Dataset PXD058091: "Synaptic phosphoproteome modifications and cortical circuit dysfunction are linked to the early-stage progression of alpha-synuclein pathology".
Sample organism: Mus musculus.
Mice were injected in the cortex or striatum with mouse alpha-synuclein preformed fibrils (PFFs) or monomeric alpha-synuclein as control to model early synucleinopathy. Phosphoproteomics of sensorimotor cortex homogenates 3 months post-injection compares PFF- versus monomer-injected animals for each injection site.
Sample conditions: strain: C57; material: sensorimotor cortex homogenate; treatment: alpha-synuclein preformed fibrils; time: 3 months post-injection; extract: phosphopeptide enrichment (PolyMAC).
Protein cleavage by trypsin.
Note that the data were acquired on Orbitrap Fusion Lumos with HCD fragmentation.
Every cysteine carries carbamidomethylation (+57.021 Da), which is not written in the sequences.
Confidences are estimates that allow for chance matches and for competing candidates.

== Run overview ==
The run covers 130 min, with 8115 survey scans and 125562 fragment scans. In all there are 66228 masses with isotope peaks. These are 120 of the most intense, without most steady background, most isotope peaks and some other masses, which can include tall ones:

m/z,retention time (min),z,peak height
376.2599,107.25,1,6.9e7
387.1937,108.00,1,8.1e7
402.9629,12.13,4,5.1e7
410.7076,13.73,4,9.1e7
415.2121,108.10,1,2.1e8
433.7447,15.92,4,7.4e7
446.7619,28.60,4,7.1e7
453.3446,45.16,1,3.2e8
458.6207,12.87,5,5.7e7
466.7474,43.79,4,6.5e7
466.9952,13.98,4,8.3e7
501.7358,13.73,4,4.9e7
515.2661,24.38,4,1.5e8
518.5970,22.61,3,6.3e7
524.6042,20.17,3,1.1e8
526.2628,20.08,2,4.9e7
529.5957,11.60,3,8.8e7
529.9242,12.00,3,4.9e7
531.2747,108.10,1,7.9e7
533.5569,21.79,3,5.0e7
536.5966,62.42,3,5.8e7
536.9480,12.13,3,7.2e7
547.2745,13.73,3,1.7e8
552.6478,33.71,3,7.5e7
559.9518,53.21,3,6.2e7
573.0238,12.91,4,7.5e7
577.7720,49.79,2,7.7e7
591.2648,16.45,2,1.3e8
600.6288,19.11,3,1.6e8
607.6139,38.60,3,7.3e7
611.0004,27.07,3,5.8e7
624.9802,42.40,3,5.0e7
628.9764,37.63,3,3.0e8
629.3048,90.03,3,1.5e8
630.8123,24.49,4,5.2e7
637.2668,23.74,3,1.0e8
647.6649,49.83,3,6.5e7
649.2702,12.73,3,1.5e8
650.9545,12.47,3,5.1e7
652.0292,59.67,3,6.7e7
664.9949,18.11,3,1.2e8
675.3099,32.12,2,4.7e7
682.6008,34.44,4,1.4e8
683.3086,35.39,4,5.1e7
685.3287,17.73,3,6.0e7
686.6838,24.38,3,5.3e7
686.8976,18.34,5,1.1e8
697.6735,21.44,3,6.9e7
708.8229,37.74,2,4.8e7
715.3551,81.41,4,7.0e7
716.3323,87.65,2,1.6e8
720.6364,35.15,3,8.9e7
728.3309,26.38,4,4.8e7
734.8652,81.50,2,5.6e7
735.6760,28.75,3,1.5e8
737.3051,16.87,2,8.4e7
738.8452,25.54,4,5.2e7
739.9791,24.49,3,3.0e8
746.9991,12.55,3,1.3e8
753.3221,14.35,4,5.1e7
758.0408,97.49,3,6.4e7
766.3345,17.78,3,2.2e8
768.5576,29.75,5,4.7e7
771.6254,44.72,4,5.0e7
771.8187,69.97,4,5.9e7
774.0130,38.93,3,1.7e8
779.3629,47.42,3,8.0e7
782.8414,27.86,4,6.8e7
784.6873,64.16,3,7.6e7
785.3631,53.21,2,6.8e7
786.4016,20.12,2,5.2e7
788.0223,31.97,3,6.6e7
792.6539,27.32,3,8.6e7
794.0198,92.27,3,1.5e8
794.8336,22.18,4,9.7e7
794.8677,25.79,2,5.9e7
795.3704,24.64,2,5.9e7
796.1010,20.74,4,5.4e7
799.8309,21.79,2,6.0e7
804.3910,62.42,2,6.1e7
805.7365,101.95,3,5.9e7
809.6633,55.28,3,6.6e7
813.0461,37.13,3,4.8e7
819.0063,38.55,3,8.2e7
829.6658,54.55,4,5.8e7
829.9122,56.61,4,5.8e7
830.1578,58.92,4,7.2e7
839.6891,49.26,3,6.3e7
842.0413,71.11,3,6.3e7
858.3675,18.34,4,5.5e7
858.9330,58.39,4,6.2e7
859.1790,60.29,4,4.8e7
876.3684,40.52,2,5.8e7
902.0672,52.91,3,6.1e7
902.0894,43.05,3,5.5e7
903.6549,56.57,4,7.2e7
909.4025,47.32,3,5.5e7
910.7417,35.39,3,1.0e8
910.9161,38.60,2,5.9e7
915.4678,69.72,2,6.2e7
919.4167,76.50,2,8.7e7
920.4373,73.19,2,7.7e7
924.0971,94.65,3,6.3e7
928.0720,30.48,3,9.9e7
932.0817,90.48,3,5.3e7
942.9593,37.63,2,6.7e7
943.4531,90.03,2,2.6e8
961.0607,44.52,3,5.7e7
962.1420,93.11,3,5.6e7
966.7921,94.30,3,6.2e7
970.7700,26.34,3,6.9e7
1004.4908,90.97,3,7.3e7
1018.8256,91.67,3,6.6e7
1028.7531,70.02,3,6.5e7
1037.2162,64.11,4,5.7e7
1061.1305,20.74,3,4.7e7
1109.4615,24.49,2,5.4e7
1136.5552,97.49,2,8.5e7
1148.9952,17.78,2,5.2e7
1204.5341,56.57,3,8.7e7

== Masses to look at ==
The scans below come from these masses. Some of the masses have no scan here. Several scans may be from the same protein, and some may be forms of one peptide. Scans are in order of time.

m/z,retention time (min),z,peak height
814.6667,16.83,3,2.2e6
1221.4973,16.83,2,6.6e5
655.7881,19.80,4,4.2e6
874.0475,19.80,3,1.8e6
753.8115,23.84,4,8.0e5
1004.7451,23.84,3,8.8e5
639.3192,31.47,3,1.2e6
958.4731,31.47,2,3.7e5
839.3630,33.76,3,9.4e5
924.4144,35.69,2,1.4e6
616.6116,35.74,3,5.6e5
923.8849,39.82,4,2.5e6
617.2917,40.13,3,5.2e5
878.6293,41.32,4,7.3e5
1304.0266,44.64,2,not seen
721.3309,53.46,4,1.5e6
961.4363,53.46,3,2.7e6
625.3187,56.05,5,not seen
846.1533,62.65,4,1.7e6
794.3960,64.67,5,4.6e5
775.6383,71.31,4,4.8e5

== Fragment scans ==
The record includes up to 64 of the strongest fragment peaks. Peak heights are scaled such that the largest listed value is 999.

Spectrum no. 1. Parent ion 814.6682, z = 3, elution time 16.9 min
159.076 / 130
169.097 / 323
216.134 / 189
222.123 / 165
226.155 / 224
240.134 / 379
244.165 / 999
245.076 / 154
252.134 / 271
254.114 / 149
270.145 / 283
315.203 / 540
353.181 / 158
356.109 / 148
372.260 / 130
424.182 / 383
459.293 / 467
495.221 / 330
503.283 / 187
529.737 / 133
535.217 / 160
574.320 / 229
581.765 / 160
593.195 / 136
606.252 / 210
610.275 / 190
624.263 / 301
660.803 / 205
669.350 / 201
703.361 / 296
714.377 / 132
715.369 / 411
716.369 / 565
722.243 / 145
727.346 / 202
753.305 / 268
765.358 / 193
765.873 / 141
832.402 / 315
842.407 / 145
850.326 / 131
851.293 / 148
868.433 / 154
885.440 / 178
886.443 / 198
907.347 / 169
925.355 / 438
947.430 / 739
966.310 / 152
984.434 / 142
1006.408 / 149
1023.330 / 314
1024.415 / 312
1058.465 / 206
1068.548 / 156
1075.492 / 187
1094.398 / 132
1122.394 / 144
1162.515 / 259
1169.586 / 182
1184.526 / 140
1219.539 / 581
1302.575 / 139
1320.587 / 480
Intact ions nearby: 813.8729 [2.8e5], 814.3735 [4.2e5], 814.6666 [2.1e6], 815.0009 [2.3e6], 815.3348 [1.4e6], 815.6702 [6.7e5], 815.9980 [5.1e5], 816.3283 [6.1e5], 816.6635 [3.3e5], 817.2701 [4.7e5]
What each peak is:
244.17 y2
372.26 y3
459.29 y4
574.32 y5
703.36 y6
832.40 y7
947.43 y8
1075.49 y9
1162.52 y10
581.77 y10(2+)
1219.54 y11
610.28 y11(2+)
1320.59 y12
660.80 y12(2+)
240.13 b2
593.20 b5
722.24 b6
851.29 b7
966.31 b8
1023.33 b9
1122.39 b10
226.16 y2-H2O
1058.47 y9-NH3
529.74 y9-NH3(2+)
1302.58 y12-H2O
222.12 b2-H2O
424.18 b4-H3PO4
495.22 b5-H3PO4
624.26 b6-H3PO4
753.31 b7-H3PO4
925.36 b9-H3PO4
1024.42 b10-H3PO4
1094.40 a10
159.08 int TG
216.13 int SK
245.08 int ED
Rank 1: [-17.0265]-QKS[+79.9663]DAEEDGVTGSQDEEDSKPK (99%)
Source protein: Calnexin (Canx, P35564)

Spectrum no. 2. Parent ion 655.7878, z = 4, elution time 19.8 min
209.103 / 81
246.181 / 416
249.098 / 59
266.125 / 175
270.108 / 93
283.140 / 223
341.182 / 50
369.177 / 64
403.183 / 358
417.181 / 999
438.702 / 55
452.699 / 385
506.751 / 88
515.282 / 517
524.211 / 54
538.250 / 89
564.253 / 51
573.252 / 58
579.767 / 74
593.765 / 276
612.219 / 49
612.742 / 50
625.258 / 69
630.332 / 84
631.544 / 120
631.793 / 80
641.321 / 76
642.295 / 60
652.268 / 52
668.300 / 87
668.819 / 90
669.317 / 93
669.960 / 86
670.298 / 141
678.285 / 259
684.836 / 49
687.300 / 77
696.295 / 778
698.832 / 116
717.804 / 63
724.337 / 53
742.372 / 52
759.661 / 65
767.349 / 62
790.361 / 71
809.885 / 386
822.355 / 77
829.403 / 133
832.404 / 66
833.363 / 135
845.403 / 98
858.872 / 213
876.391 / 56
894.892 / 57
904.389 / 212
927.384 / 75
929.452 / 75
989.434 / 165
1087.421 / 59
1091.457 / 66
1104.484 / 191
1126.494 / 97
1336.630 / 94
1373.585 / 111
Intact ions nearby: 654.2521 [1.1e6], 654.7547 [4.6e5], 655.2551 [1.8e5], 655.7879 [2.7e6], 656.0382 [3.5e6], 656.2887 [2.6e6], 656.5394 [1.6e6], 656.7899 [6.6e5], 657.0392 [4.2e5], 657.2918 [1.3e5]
What each peak is:
246.18 y2
515.28 y5
927.38 y9
1087.42 y10
612.74 y11(2+)
717.80 y13(2+)
858.87 y16(2+)
266.13 b2
524.21 b4
625.26 b5
696.30 b6
833.36 b7
417.18 b7(2+)
904.39 b8
452.70 b8(2+)
593.77 b11(2+)
642.30 b12(2+)
698.83 b13(2+)
641.32 y7-H3PO4
742.37 y8-H3PO4
829.40 y9-H3PO4
989.43 y10-H3PO4
1126.49 y11-H3PO4
1336.63 y13-H3PO4
668.82 y13-H3PO4(2+)
809.89 y16-H3PO4(2+)
845.40 y17-H3PO4(2+)
1104.48 y21-H2O(2+)
249.10 b2-NH3
678.29 b6-H2O
668.30 a6
876.39 a8
209.10 int AH
270.11 int PGD
283.14 int PGQ
369.18 int PGDV
630.33 int PGQPLH
669.32 y13-H3PO4(2+) iso1
Rank 1: HQEETAHAPGQPLHCSTGS[+79.9663]PGDVK (90%) or HQEETAHAPGQPLHCST[+79.9663]GSPGDVK (5%)
Positional isomers that this scan does not fully resolve.
Source protein: Sickle tail protein (Skt, A2AQ25)

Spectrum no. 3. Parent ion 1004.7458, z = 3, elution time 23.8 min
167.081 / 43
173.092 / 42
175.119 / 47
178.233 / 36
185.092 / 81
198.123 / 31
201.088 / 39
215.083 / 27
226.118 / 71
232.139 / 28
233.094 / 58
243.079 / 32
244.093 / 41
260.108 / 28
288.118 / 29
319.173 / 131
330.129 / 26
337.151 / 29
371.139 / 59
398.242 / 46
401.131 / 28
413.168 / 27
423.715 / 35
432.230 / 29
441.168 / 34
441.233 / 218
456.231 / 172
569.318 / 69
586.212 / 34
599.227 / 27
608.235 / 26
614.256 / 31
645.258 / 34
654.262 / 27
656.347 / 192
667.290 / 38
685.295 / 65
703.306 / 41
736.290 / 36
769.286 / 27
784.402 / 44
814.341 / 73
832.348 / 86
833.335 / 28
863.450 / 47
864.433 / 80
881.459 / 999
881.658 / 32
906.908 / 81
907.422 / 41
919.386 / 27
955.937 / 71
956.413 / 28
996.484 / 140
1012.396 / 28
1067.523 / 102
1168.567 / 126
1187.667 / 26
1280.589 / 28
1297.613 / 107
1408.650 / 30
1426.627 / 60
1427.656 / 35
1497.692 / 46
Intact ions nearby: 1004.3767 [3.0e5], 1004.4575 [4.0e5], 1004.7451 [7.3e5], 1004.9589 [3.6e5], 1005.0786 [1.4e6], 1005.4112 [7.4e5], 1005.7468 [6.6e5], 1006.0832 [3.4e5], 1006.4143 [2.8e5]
What each peak is:
175.12 y1
232.14 y2
319.17 y3
456.23 y4
569.32 y5
656.35 y6
784.40 y7
881.46 y8
441.23 y8(2+)
996.48 y9
1067.52 y10
1168.57 y11
1297.61 y12
1497.69 y14
703.31 b6
832.35 b7
919.39 b8
863.45 y8-H2O
864.43 y8-NH3
432.23 y8-H2O(2+)
1280.59 y12-NH3
1408.65 y13-H2O
243.08 b2-H2O
371.14 b3-H2O
614.26 b5-H2O
685.30 b6-H2O
814.34 b7-H2O
645.26 b12-H3PO4(2+)
233.09 a2
173.09 int TA
198.12 int PQ-CO
201.09 int AE
226.12 int PQ
244.09 int QD
260.11 int MQ
288.12 int AES
330.13 int AEE
Rank 1: EMQDKAESES[+79.9663]DGQAEETADPQSLHSGR (85%) or EMQDKAES[+79.9663]ESDGQAEETADPQSLHSGR (15%)
Positional isomers that this scan does not fully resolve.
Source protein: Eukaryotic translation initiation factor 4 gamma 3 (Eif4g3, Q80XI3)

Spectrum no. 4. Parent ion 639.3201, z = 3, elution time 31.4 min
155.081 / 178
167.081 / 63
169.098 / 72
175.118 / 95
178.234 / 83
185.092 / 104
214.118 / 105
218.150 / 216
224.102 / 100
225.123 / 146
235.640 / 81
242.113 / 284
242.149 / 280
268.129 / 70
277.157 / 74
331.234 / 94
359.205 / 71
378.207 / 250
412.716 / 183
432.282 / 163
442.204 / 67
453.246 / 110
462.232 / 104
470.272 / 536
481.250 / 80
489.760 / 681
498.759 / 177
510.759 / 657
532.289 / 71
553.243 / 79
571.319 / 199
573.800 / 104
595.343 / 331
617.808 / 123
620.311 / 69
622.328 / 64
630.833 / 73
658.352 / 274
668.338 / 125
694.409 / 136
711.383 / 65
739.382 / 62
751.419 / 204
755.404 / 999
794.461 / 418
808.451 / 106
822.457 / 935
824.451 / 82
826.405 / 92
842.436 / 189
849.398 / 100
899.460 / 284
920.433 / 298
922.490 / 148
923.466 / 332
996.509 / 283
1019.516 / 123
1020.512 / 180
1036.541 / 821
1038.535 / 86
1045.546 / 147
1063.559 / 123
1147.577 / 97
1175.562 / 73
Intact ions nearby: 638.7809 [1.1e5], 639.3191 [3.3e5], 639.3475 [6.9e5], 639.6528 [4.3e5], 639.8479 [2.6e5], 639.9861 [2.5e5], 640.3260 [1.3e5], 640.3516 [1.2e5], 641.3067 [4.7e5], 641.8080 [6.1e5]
What each peak is:
175.12 y1
470.27 y4
235.64 y4(2+)
571.32 y5
658.35 y6
755.40 y7
378.21 y7(2+)
842.44 y8
899.46 y9
996.51 y10
498.76 y10(2+)
849.40 b9
920.43 b10
453.25 y4-NH3
277.16 y5-H2O(2+)
412.72 y8-H2O(2+)
751.42 b9-H3PO4
822.46 b10-H3PO4
1063.56 b13-H3PO4
532.29 b13-H3PO4(2+)
155.08 int PG
167.08 int SP-H2O
169.10 int AP
185.09 int SP
214.12 int GGV
224.10 int PGS-H2O
242.11 int PGS
Rank 1: AAS[+79.9663]LRGGVGAPGSPSTPPTR (99%)
Source protein: Protein phosphatase 1H (Ppm1h, Q3UYC0)
Another precursor seems to contribute: LQNNNVYTIAK (2+), giving y2 218.15, b2 242.15, y3 331.23, y4 432.28, y5 595.34, y6 694.41, y7 808.45, y9 1036.54

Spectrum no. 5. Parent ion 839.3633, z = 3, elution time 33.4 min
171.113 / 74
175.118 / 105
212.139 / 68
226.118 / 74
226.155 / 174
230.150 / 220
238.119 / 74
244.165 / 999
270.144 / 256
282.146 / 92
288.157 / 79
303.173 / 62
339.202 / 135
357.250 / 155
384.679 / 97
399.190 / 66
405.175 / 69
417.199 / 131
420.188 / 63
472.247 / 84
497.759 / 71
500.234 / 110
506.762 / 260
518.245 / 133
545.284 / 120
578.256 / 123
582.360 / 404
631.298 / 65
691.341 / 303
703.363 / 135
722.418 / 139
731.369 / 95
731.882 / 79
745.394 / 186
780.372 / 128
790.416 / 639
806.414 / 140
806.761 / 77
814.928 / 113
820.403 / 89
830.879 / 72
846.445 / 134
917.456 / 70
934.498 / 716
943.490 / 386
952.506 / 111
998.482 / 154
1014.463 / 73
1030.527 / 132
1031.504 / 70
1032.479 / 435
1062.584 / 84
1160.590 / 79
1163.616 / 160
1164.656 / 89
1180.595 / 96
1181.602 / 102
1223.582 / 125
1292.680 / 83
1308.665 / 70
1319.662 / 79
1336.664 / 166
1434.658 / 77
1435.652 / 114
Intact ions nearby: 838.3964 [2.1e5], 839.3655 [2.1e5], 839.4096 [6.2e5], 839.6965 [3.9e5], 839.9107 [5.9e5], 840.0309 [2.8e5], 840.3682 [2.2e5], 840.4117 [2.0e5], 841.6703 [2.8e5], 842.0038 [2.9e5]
What each peak is:
175.12 y1
303.17 y3
545.28 y5
745.39 y7
846.45 y8
943.49 y9
472.25 y9(2+)
1030.53 y10
780.37 y15(2+)
506.76 y10-H2O(2+)
1180.60 y12-H2O
1181.60 y12-NH3
731.37 y15-H3PO4(2+)
212.14 a3
Rank 1: AAPTTSSSSS[+79.9663]PPS[+79.9663]PASPTSLNQGAR (25%) or AAPTTS[+79.9663]SSSSPPS[+79.9663]PASPTSLNQGAR (10%) or AAPTTSS[+79.9663]SSSPPS[+79.9663]PASPTSLNQGAR (10%) or AAPTTSSS[+79.9663]SSPPS[+79.9663]PASPTSLNQGAR (5%) or something else (50%)
Positional isomers that this scan does not fully resolve.
Source protein: Sickle tail protein (Skt, A2AQ25), if the peptide is right

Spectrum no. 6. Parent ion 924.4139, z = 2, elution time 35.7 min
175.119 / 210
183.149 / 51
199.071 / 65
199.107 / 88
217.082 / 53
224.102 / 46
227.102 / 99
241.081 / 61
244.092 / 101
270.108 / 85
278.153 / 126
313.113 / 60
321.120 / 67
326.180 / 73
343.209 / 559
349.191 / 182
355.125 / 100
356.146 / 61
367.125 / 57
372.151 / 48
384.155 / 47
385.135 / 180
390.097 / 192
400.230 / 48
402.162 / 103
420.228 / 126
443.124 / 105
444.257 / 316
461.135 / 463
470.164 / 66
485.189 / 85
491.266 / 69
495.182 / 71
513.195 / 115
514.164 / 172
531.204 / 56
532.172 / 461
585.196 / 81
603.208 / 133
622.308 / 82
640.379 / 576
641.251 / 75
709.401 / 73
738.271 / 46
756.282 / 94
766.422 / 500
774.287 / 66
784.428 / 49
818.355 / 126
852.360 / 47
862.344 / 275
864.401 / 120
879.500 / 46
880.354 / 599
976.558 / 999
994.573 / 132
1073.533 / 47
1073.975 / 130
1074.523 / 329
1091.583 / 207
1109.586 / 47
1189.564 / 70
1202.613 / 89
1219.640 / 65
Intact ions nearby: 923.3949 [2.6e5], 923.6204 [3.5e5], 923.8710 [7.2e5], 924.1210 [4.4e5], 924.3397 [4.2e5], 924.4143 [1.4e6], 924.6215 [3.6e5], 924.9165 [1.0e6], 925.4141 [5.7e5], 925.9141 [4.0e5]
What each peak is:
175.12 y1
343.21 y3
444.26 y4
640.38 y6
864.40 y8
1074.52 y10
1189.56 y11
531.20 b5
774.29 b7
326.18 y3-NH3
709.40 y7-H3PO4
766.42 y8-H3PO4
879.50 y9-H3PO4
976.56 y10-H3PO4
1091.58 y11-H3PO4
1219.64 y12-H3PO4
270.11 b3-H2O
385.14 b4-H2O
513.20 b5-H2O
641.25 b6-H2O
756.28 b7-H2O
199.07 int TD-H2O
199.11 int TP
217.08 int TD
244.09 int DQ
372.15 int DQQ
402.16 int GTDQ
Rank 1: EGTDQQDPIGS[+79.9663]PVTPAR (99%)
Source protein: Leucine-rich repeat-containing protein 75A (Lrrc75a, Q7TSF4)

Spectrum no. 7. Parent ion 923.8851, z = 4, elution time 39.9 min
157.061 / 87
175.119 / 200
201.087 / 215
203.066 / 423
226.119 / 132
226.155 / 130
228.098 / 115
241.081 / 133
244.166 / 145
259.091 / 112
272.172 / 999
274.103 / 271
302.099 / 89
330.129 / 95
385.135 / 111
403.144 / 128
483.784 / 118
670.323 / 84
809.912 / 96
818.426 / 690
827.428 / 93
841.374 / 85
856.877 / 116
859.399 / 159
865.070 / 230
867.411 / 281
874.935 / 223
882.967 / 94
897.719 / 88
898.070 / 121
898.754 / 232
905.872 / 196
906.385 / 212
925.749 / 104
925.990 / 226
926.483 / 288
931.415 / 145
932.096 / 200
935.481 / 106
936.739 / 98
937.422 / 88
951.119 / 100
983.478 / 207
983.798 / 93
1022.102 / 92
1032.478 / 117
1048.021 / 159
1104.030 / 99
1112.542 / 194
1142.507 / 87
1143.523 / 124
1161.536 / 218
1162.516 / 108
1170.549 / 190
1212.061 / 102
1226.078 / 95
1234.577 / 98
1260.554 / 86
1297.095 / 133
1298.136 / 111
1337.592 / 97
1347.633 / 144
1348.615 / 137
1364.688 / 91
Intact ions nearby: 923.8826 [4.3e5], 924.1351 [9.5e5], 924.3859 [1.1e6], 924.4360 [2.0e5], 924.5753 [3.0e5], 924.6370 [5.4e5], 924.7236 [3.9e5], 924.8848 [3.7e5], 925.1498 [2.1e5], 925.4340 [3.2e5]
What each peak is:
175.12 y1
272.17 y2
935.48 y7
867.41 y14(2+)
1161.54 y19(2+)
203.07 b2
274.10 b3
403.14 b4
1162.52 y9-NH3
818.43 y14-H3PO4(2+)
925.99 y16-H3PO4(2+)
1048.02 y18-H3PO4(2+)
1112.54 y19-H3PO4(2+)
385.14 b4-H2O
201.09 int AE
226.16 int KP
241.08 int EE-H2O
259.09 int EE
302.10 int EDG
330.13 int AEE
Rank 1: SDAEEDGVTGS[+79.9663]QDEEDSKPKAEEDEILNRS[+79.9663]PR (55%) or SDAEEDGVT[+79.9663]GSQDEEDSKPKAEEDEILNRS[+79.9663]PR (35%)
Positional isomers that this scan does not fully resolve.
Source protein: Calnexin (Canx, P35564)

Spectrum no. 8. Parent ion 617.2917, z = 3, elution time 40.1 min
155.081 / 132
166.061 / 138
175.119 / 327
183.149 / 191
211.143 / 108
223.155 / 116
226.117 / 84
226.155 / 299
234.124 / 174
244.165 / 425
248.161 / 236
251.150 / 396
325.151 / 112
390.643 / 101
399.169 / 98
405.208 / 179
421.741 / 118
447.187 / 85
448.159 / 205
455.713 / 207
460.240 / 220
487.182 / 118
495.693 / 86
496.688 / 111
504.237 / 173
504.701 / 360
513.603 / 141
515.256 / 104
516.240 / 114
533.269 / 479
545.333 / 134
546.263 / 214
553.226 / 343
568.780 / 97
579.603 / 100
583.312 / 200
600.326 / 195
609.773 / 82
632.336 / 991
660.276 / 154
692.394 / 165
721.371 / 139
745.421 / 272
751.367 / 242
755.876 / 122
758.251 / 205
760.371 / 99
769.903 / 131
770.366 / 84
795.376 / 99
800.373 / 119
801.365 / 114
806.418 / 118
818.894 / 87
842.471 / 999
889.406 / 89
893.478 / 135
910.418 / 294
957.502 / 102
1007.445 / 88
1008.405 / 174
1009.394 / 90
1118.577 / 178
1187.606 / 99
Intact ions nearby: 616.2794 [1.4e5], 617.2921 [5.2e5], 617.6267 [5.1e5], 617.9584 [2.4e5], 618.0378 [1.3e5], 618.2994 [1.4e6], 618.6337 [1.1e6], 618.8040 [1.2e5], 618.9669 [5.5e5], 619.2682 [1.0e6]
What each peak is:
175.12 y1
405.21 y3
533.27 y4
632.34 y5
745.42 y6
842.47 y7
421.74 y7(2+)
957.50 y8
800.37 y13(2+)
251.15 b2
447.19 b7(2+)
1008.41 b8
504.70 b8(2+)
553.23 b9(2+)
609.77 b10(2+)
515.26 y4-H2O
516.24 y4-NH3
751.37 y13-H3PO4(2+)
910.42 b8-H3PO4
455.71 b8-H3PO4(2+)
495.69 b8-H2O(2+)
504.24 b9-H3PO4(2+)
223.16 a2
183.15 int PI-CO
211.14 int PI
Rank 1: LHGRS[+79.9663]FDDPIVQTER (99%)
Source protein: Heat shock 70 kDa protein 4L (Hspa4l, P48722)

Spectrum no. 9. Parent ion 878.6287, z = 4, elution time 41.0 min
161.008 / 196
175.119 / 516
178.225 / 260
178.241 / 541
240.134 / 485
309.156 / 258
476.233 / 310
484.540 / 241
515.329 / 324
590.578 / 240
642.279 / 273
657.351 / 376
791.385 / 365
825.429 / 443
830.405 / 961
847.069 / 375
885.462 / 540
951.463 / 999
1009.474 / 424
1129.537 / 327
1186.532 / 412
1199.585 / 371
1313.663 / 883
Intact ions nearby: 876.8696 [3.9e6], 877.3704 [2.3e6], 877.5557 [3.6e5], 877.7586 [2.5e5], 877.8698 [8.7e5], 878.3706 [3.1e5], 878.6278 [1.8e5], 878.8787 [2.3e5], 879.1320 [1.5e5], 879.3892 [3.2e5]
What each peak is:
175.12 y1
515.33 y4
1313.66 y11
657.35 y11(2+)
951.46 y16(2+)
240.13 b2
642.28 b6
1199.59 y10-NH3
1186.53 y21-H3PO4(2+)
309.16 b3-H2O
Rank 1: [-17.0265]-QKSDAEEDGVTGS[+79.9663]QDEEDSKPKAEEDEILNR (30%) or [-17.0265]-QKSDAEEDGVT[+79.9663]GSQDEEDSKPKAEEDEILNR (15%) or [-17.0265]-QKS[+79.9663]DAEEDGVTGSQDEEDSKPKAEEDEILNR (10%) or [-17.0265]-QKSDAEEDGVTGSQDEEDS[+79.9663]KPKAEEDEILNR (5%) or something else (40%)
Positional isomers that this scan does not fully resolve.
Source protein: Calnexin (Canx, P35564), if the peptide is right

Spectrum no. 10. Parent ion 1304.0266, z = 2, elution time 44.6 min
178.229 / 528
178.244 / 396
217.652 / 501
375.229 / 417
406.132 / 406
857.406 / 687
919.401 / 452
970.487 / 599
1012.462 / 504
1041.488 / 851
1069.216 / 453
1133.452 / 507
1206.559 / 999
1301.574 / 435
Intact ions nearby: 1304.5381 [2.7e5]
What each peak is:
375.23 y3
857.41 b9
970.49 b10
1301.57 b13
1041.49 y9-H3PO4
Rank 1: GDAAGDKLELSEDS[+79.9663]PNS[+79.9663]EQELDK (55%) or something else (45%)
Source protein: Sickle tail protein (Skt, A2AQ25), if the peptide is right

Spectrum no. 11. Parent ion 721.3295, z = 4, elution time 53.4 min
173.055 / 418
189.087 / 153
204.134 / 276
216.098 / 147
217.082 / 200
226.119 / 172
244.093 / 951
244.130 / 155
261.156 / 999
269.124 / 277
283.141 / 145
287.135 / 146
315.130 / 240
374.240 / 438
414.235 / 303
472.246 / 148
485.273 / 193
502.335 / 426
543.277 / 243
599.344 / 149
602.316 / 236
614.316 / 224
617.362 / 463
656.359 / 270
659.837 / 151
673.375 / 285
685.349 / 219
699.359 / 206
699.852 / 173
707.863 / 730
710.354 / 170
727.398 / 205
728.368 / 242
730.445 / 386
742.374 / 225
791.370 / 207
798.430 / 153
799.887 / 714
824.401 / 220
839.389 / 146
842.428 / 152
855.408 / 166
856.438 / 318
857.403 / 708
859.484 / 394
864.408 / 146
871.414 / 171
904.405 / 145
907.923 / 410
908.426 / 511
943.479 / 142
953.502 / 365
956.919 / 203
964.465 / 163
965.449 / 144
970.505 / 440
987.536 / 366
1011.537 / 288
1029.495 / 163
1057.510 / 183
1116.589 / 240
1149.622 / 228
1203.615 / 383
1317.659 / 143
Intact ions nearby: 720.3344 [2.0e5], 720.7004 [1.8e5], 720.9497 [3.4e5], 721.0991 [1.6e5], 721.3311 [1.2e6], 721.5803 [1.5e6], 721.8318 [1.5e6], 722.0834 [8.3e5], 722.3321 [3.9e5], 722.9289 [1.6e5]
What each peak is:
204.13 y2
261.16 y3
374.24 y4
502.34 y5
617.36 y6
730.45 y7
859.48 y8
987.54 y9
1116.59 y10
1203.62 y11
602.32 y11(2+)
1317.66 y12
707.86 y13(2+)
472.25 y13(3+)
791.37 y14(2+)
956.92 y17(2+)
173.06 b2
244.09 b3
315.13 b4
857.40 b9
1057.51 b11
244.13 y3-NH3
599.34 y6-H2O
485.27 y9-H2O(2+)
742.37 y14-H3PO4(2+)
799.89 y15-H3PO4(2+)
864.41 y16-H3PO4(2+)
907.92 y17-H3PO4(2+)
964.47 y18-H3PO4(2+)
710.35 b8-H2O
839.39 b9-H2O
216.10 a3
287.14 a4
189.09 int SE-CO
217.08 int SE
414.24 int GDKL
908.43 y17-H3PO4(2+) iso1
Rank 1: GDAAGDKLELSEDS[+79.9663]PNSEQELDKIGGK (99%)
Source protein: Sickle tail protein (Skt, A2AQ25)

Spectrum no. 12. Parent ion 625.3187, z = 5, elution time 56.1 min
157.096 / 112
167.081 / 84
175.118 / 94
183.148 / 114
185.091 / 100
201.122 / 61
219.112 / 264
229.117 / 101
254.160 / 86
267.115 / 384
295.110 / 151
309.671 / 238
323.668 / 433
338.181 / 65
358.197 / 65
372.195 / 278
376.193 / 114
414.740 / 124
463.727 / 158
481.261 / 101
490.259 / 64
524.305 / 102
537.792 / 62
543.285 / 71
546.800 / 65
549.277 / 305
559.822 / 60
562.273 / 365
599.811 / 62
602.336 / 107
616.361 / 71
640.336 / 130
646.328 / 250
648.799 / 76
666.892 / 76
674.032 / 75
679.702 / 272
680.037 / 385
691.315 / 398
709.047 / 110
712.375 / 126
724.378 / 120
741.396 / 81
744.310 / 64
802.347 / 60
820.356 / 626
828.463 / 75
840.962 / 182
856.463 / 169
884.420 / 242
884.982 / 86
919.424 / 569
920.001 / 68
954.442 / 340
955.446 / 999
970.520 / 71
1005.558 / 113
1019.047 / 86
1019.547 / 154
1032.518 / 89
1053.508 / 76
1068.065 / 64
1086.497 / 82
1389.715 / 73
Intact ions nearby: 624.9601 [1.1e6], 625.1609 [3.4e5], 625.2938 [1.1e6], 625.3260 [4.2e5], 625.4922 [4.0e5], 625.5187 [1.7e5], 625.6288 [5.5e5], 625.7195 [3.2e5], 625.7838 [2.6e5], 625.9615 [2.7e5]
What each peak is:
175.12 y1
543.29 y5
640.34 y6
537.79 y10(2+)
549.28 b6
646.33 b7
323.67 b7(2+)
372.20 b8(2+)
490.26 b10(2+)
546.80 b11(2+)
Rank 1: PGSVAHPPHVIPNS[+79.9663]PPSTPVPHSLPPSPSR (20%) or PGSVAHPPHVIPNSPPST[+79.9663]PVPHSLPPSPSR (10%) or PGSVAHPPHVIPNSPPS[+79.9663]TPVPHSLPPSPSR (5%) or something else (65%)
Positional isomers that this scan does not fully resolve.
Source protein: Sickle tail protein (Skt, A2AQ25), if the peptide is right

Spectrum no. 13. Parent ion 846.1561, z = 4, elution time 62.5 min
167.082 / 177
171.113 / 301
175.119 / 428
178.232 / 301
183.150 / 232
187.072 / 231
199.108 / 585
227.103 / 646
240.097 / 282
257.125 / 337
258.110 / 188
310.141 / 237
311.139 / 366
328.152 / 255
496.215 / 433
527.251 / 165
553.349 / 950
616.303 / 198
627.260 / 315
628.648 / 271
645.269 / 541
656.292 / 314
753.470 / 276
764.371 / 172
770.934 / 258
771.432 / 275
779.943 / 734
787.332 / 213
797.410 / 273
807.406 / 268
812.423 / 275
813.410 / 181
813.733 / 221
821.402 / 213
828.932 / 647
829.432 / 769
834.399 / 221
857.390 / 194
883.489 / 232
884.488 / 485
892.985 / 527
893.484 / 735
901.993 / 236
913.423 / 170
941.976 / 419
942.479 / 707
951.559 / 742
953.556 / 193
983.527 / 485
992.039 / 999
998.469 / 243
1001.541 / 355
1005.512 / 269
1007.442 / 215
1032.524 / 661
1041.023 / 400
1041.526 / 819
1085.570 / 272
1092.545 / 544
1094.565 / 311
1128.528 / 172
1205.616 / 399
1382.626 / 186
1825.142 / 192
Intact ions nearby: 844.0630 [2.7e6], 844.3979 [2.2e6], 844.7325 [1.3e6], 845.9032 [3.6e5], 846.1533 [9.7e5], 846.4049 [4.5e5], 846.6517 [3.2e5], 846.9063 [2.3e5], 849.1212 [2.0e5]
What each peak is:
175.12 y1
553.35 y5
753.47 y7
951.56 y9
1205.62 y11
828.93 y15(2+)
941.98 y17(2+)
1041.02 y19(2+)
258.11 b2
645.27 b6
779.94 y15-H3PO4(2+)
892.99 y17-H3PO4(2+)
992.04 y19-H3PO4(2+)
1032.52 y19-NH3(2+)
240.10 b2-H2O
311.14 b3-H2O
496.22 b5-H2O
627.26 b6-H2O
821.40 parent-H3PO4(4+)
257.13 int QAG
310.14 int PET-H2O
328.15 int PET
527.25 int PETAAG
829.43 y15(2+) iso1
893.48 y17-H3PO4(2+) iso1
942.48 y17(2+) iso1
1041.53 y19(2+) iso1
Rank 1: EQAGQMPETAAGEPTPEPPRTSS[+79.9663]PTSLPPLAR as its M+1 isotope (65%) or EQAGQMPETAAGEPTPEPPRTS[+79.9663]SPTSLPPLAR as its M+1 isotope (15%) or EQAGQMPETAAGEPTPEPPRT[+79.9663]SSPTSLPPLAR as its M+1 isotope (10%)
Positional isomers that this scan does not fully resolve.
Source protein: Eukaryotic translation initiation factor 4 gamma 3 (Eif4g3, Q80XI3)

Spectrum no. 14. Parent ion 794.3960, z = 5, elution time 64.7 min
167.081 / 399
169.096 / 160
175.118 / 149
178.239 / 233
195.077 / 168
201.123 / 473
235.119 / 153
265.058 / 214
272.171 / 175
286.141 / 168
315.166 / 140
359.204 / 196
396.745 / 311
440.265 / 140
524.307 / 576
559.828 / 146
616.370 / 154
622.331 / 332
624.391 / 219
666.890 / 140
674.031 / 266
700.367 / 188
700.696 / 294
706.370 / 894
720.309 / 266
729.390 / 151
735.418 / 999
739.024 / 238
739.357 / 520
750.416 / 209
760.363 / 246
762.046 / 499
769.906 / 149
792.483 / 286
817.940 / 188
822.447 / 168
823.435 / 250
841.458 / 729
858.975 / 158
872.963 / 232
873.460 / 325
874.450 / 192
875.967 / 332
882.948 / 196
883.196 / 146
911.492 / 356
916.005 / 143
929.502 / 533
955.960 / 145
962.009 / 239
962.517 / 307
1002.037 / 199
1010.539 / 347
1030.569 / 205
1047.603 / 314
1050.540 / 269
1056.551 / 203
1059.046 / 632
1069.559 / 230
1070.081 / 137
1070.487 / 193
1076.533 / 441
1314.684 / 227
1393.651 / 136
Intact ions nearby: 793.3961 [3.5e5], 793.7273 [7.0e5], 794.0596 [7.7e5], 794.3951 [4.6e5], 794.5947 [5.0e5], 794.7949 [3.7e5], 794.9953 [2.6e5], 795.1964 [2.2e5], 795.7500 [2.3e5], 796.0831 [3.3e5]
What each peak is:
175.12 y1
359.20 y3
720.31 y6
1314.68 b14
706.37 b15(2+)
823.44 b17(2+)
872.96 b18(2+)
929.50 b19(2+)
622.33 y6-H3PO4
735.42 y7-H3PO4
822.45 y8-H3PO4
1056.55 y10-H3PO4
817.94 y16-H3PO4(2+)
1069.56 b22-H3PO4(2+)
286.14 int DGL
315.17 int GSVA
873.46 b18(2+) iso1
Rank 1: GDGLVAPRPGSVAHPPHVIPNS[+79.9663]PPSTPVPHSLPPS[+79.9663]PSR (85%) or something else (15%)
Source protein: Sickle tail protein (Skt, A2AQ25)

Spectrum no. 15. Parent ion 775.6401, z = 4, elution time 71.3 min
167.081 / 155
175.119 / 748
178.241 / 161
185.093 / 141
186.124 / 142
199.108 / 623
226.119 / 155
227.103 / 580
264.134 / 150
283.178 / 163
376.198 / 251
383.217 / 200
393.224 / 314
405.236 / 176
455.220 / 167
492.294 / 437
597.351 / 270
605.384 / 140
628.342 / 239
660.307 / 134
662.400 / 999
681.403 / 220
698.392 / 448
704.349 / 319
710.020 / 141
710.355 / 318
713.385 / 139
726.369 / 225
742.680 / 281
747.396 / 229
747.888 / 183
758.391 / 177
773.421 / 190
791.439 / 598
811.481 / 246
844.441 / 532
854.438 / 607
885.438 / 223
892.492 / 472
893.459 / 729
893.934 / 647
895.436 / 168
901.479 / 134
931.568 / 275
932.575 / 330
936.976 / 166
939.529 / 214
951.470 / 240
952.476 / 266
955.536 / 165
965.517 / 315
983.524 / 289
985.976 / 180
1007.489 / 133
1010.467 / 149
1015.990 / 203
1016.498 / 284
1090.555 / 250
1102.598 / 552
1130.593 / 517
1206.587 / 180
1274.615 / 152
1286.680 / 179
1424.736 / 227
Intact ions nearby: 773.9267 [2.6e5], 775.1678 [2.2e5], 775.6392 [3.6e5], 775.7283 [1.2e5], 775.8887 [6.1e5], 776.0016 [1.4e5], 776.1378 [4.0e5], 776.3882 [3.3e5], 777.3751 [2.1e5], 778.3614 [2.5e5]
What each peak is:
175.12 y1
383.22 y3
597.35 y5
698.39 y6
811.48 y7
939.53 y8
1424.74 y13
681.40 b6
405.24 b7(2+)
983.52 b9
1130.59 b10
747.40 y14-H3PO4(2+)
844.44 y16-H3PO4(2+)
791.44 b7-H2O
965.52 b9-H2O
955.54 a9
1102.60 a10
Rank 1: LRPQSVQSSFPSPPS[+79.9663]PSSDVQLTTLAHR (80%) or something else (20%)
Source protein: Lipid droplet-regulating VLDL assembly factor AUP1 (Aup1, P70295), if the peptide is right

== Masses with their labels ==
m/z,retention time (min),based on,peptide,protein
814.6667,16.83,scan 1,[-17.0265]-QKS[+79.9663]DAEEDGVTGSQDEEDSKPK,Canx
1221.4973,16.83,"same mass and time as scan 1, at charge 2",[-17.0265]-QKS[+79.9663]DAEEDGVTGSQDEEDSKPK,Canx
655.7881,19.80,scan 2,HQEETAHAPGQPLHCSTGS[+79.9663]PGDVK (site uncertain),Skt
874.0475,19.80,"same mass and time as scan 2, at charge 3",HQEETAHAPGQPLHCSTGS[+79.9663]PGDVK (site uncertain),Skt
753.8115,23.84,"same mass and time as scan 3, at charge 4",EMQDKAESES[+79.9663]DGQAEETADPQSLHSGR (site uncertain),Eif4g3
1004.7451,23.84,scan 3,EMQDKAESES[+79.9663]DGQAEETADPQSLHSGR (site uncertain),Eif4g3
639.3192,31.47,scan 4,AAS[+79.9663]LRGGVGAPGSPSTPPTR,Ppm1h
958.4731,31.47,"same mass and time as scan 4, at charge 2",AAS[+79.9663]LRGGVGAPGSPSTPPTR,Ppm1h
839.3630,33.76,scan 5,AAPTTSSSSS[+79.9663]PPS[+79.9663]PASPTSLNQGAR (only a guess),"Skt, if the peptide is right"
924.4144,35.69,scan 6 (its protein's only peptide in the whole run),EGTDQQDPIGS[+79.9663]PVTPAR,Lrrc75a (rests on one peptide)
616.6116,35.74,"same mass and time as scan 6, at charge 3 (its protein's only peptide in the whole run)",EGTDQQDPIGS[+79.9663]PVTPAR,Lrrc75a (rests on one peptide)
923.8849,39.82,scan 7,SDAEEDGVTGS[+79.9663]QDEEDSKPKAEEDEILNRS[+79.9663]PR (site uncertain),Canx
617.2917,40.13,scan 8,LHGRS[+79.9663]FDDPIVQTER,Hspa4l
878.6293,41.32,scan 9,[-17.0265]-QKSDAEEDGVTGS[+79.9663]QDEEDSKPKAEEDEILNR (only a guess),"Canx, if the peptide is right"
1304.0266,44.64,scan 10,GDAAGDKLELSEDS[+79.9663]PNS[+79.9663]EQELDK (uncertain),"Skt, if the peptide is right"
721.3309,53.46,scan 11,GDAAGDKLELSEDS[+79.9663]PNSEQELDKIGGK,Skt
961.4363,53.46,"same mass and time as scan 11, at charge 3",GDAAGDKLELSEDS[+79.9663]PNSEQELDKIGGK,Skt
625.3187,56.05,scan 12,PGSVAHPPHVIPNS[+79.9663]PPSTPVPHSLPPSPSR (only a guess),"Skt, if the peptide is right"
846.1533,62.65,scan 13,EQAGQMPETAAGEPTPEPPRTSS[+79.9663]PTSLPPLAR as its M+1 isotope (site uncertain),Eif4g3
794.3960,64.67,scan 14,GDGLVAPRPGSVAHPPHVIPNS[+79.9663]PPSTPVPHSLPPS[+79.9663]PSR,Skt
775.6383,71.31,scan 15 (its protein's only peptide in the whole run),LRPQSVQSSFPSPPS[+79.9663]PSSDVQLTTLAHR (uncertain),"Aup1, if the peptide is right (rests on one peptide)"

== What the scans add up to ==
- Scans 1 and 7: 2 peptides of Calnexin (Canx, P35564). These scans cover residues 551-584 of its 591 residues. Scan 9 may belong here too.
- Scans 2, 11 and 14: 3 peptides of Sickle tail protein (Skt, A2AQ25). These scans cover residues 292-329, 851-874 and 1022-1048 of its 1946 residues. Scans 5, 10 and 12 may belong here too.
- Scans 3 and 13: 2 peptides of Eukaryotic translation initiation factor 4 gamma 3 (Eif4g3, Q80XI3). These scans cover residues 245-276 and 463-489 of its 1579 residues.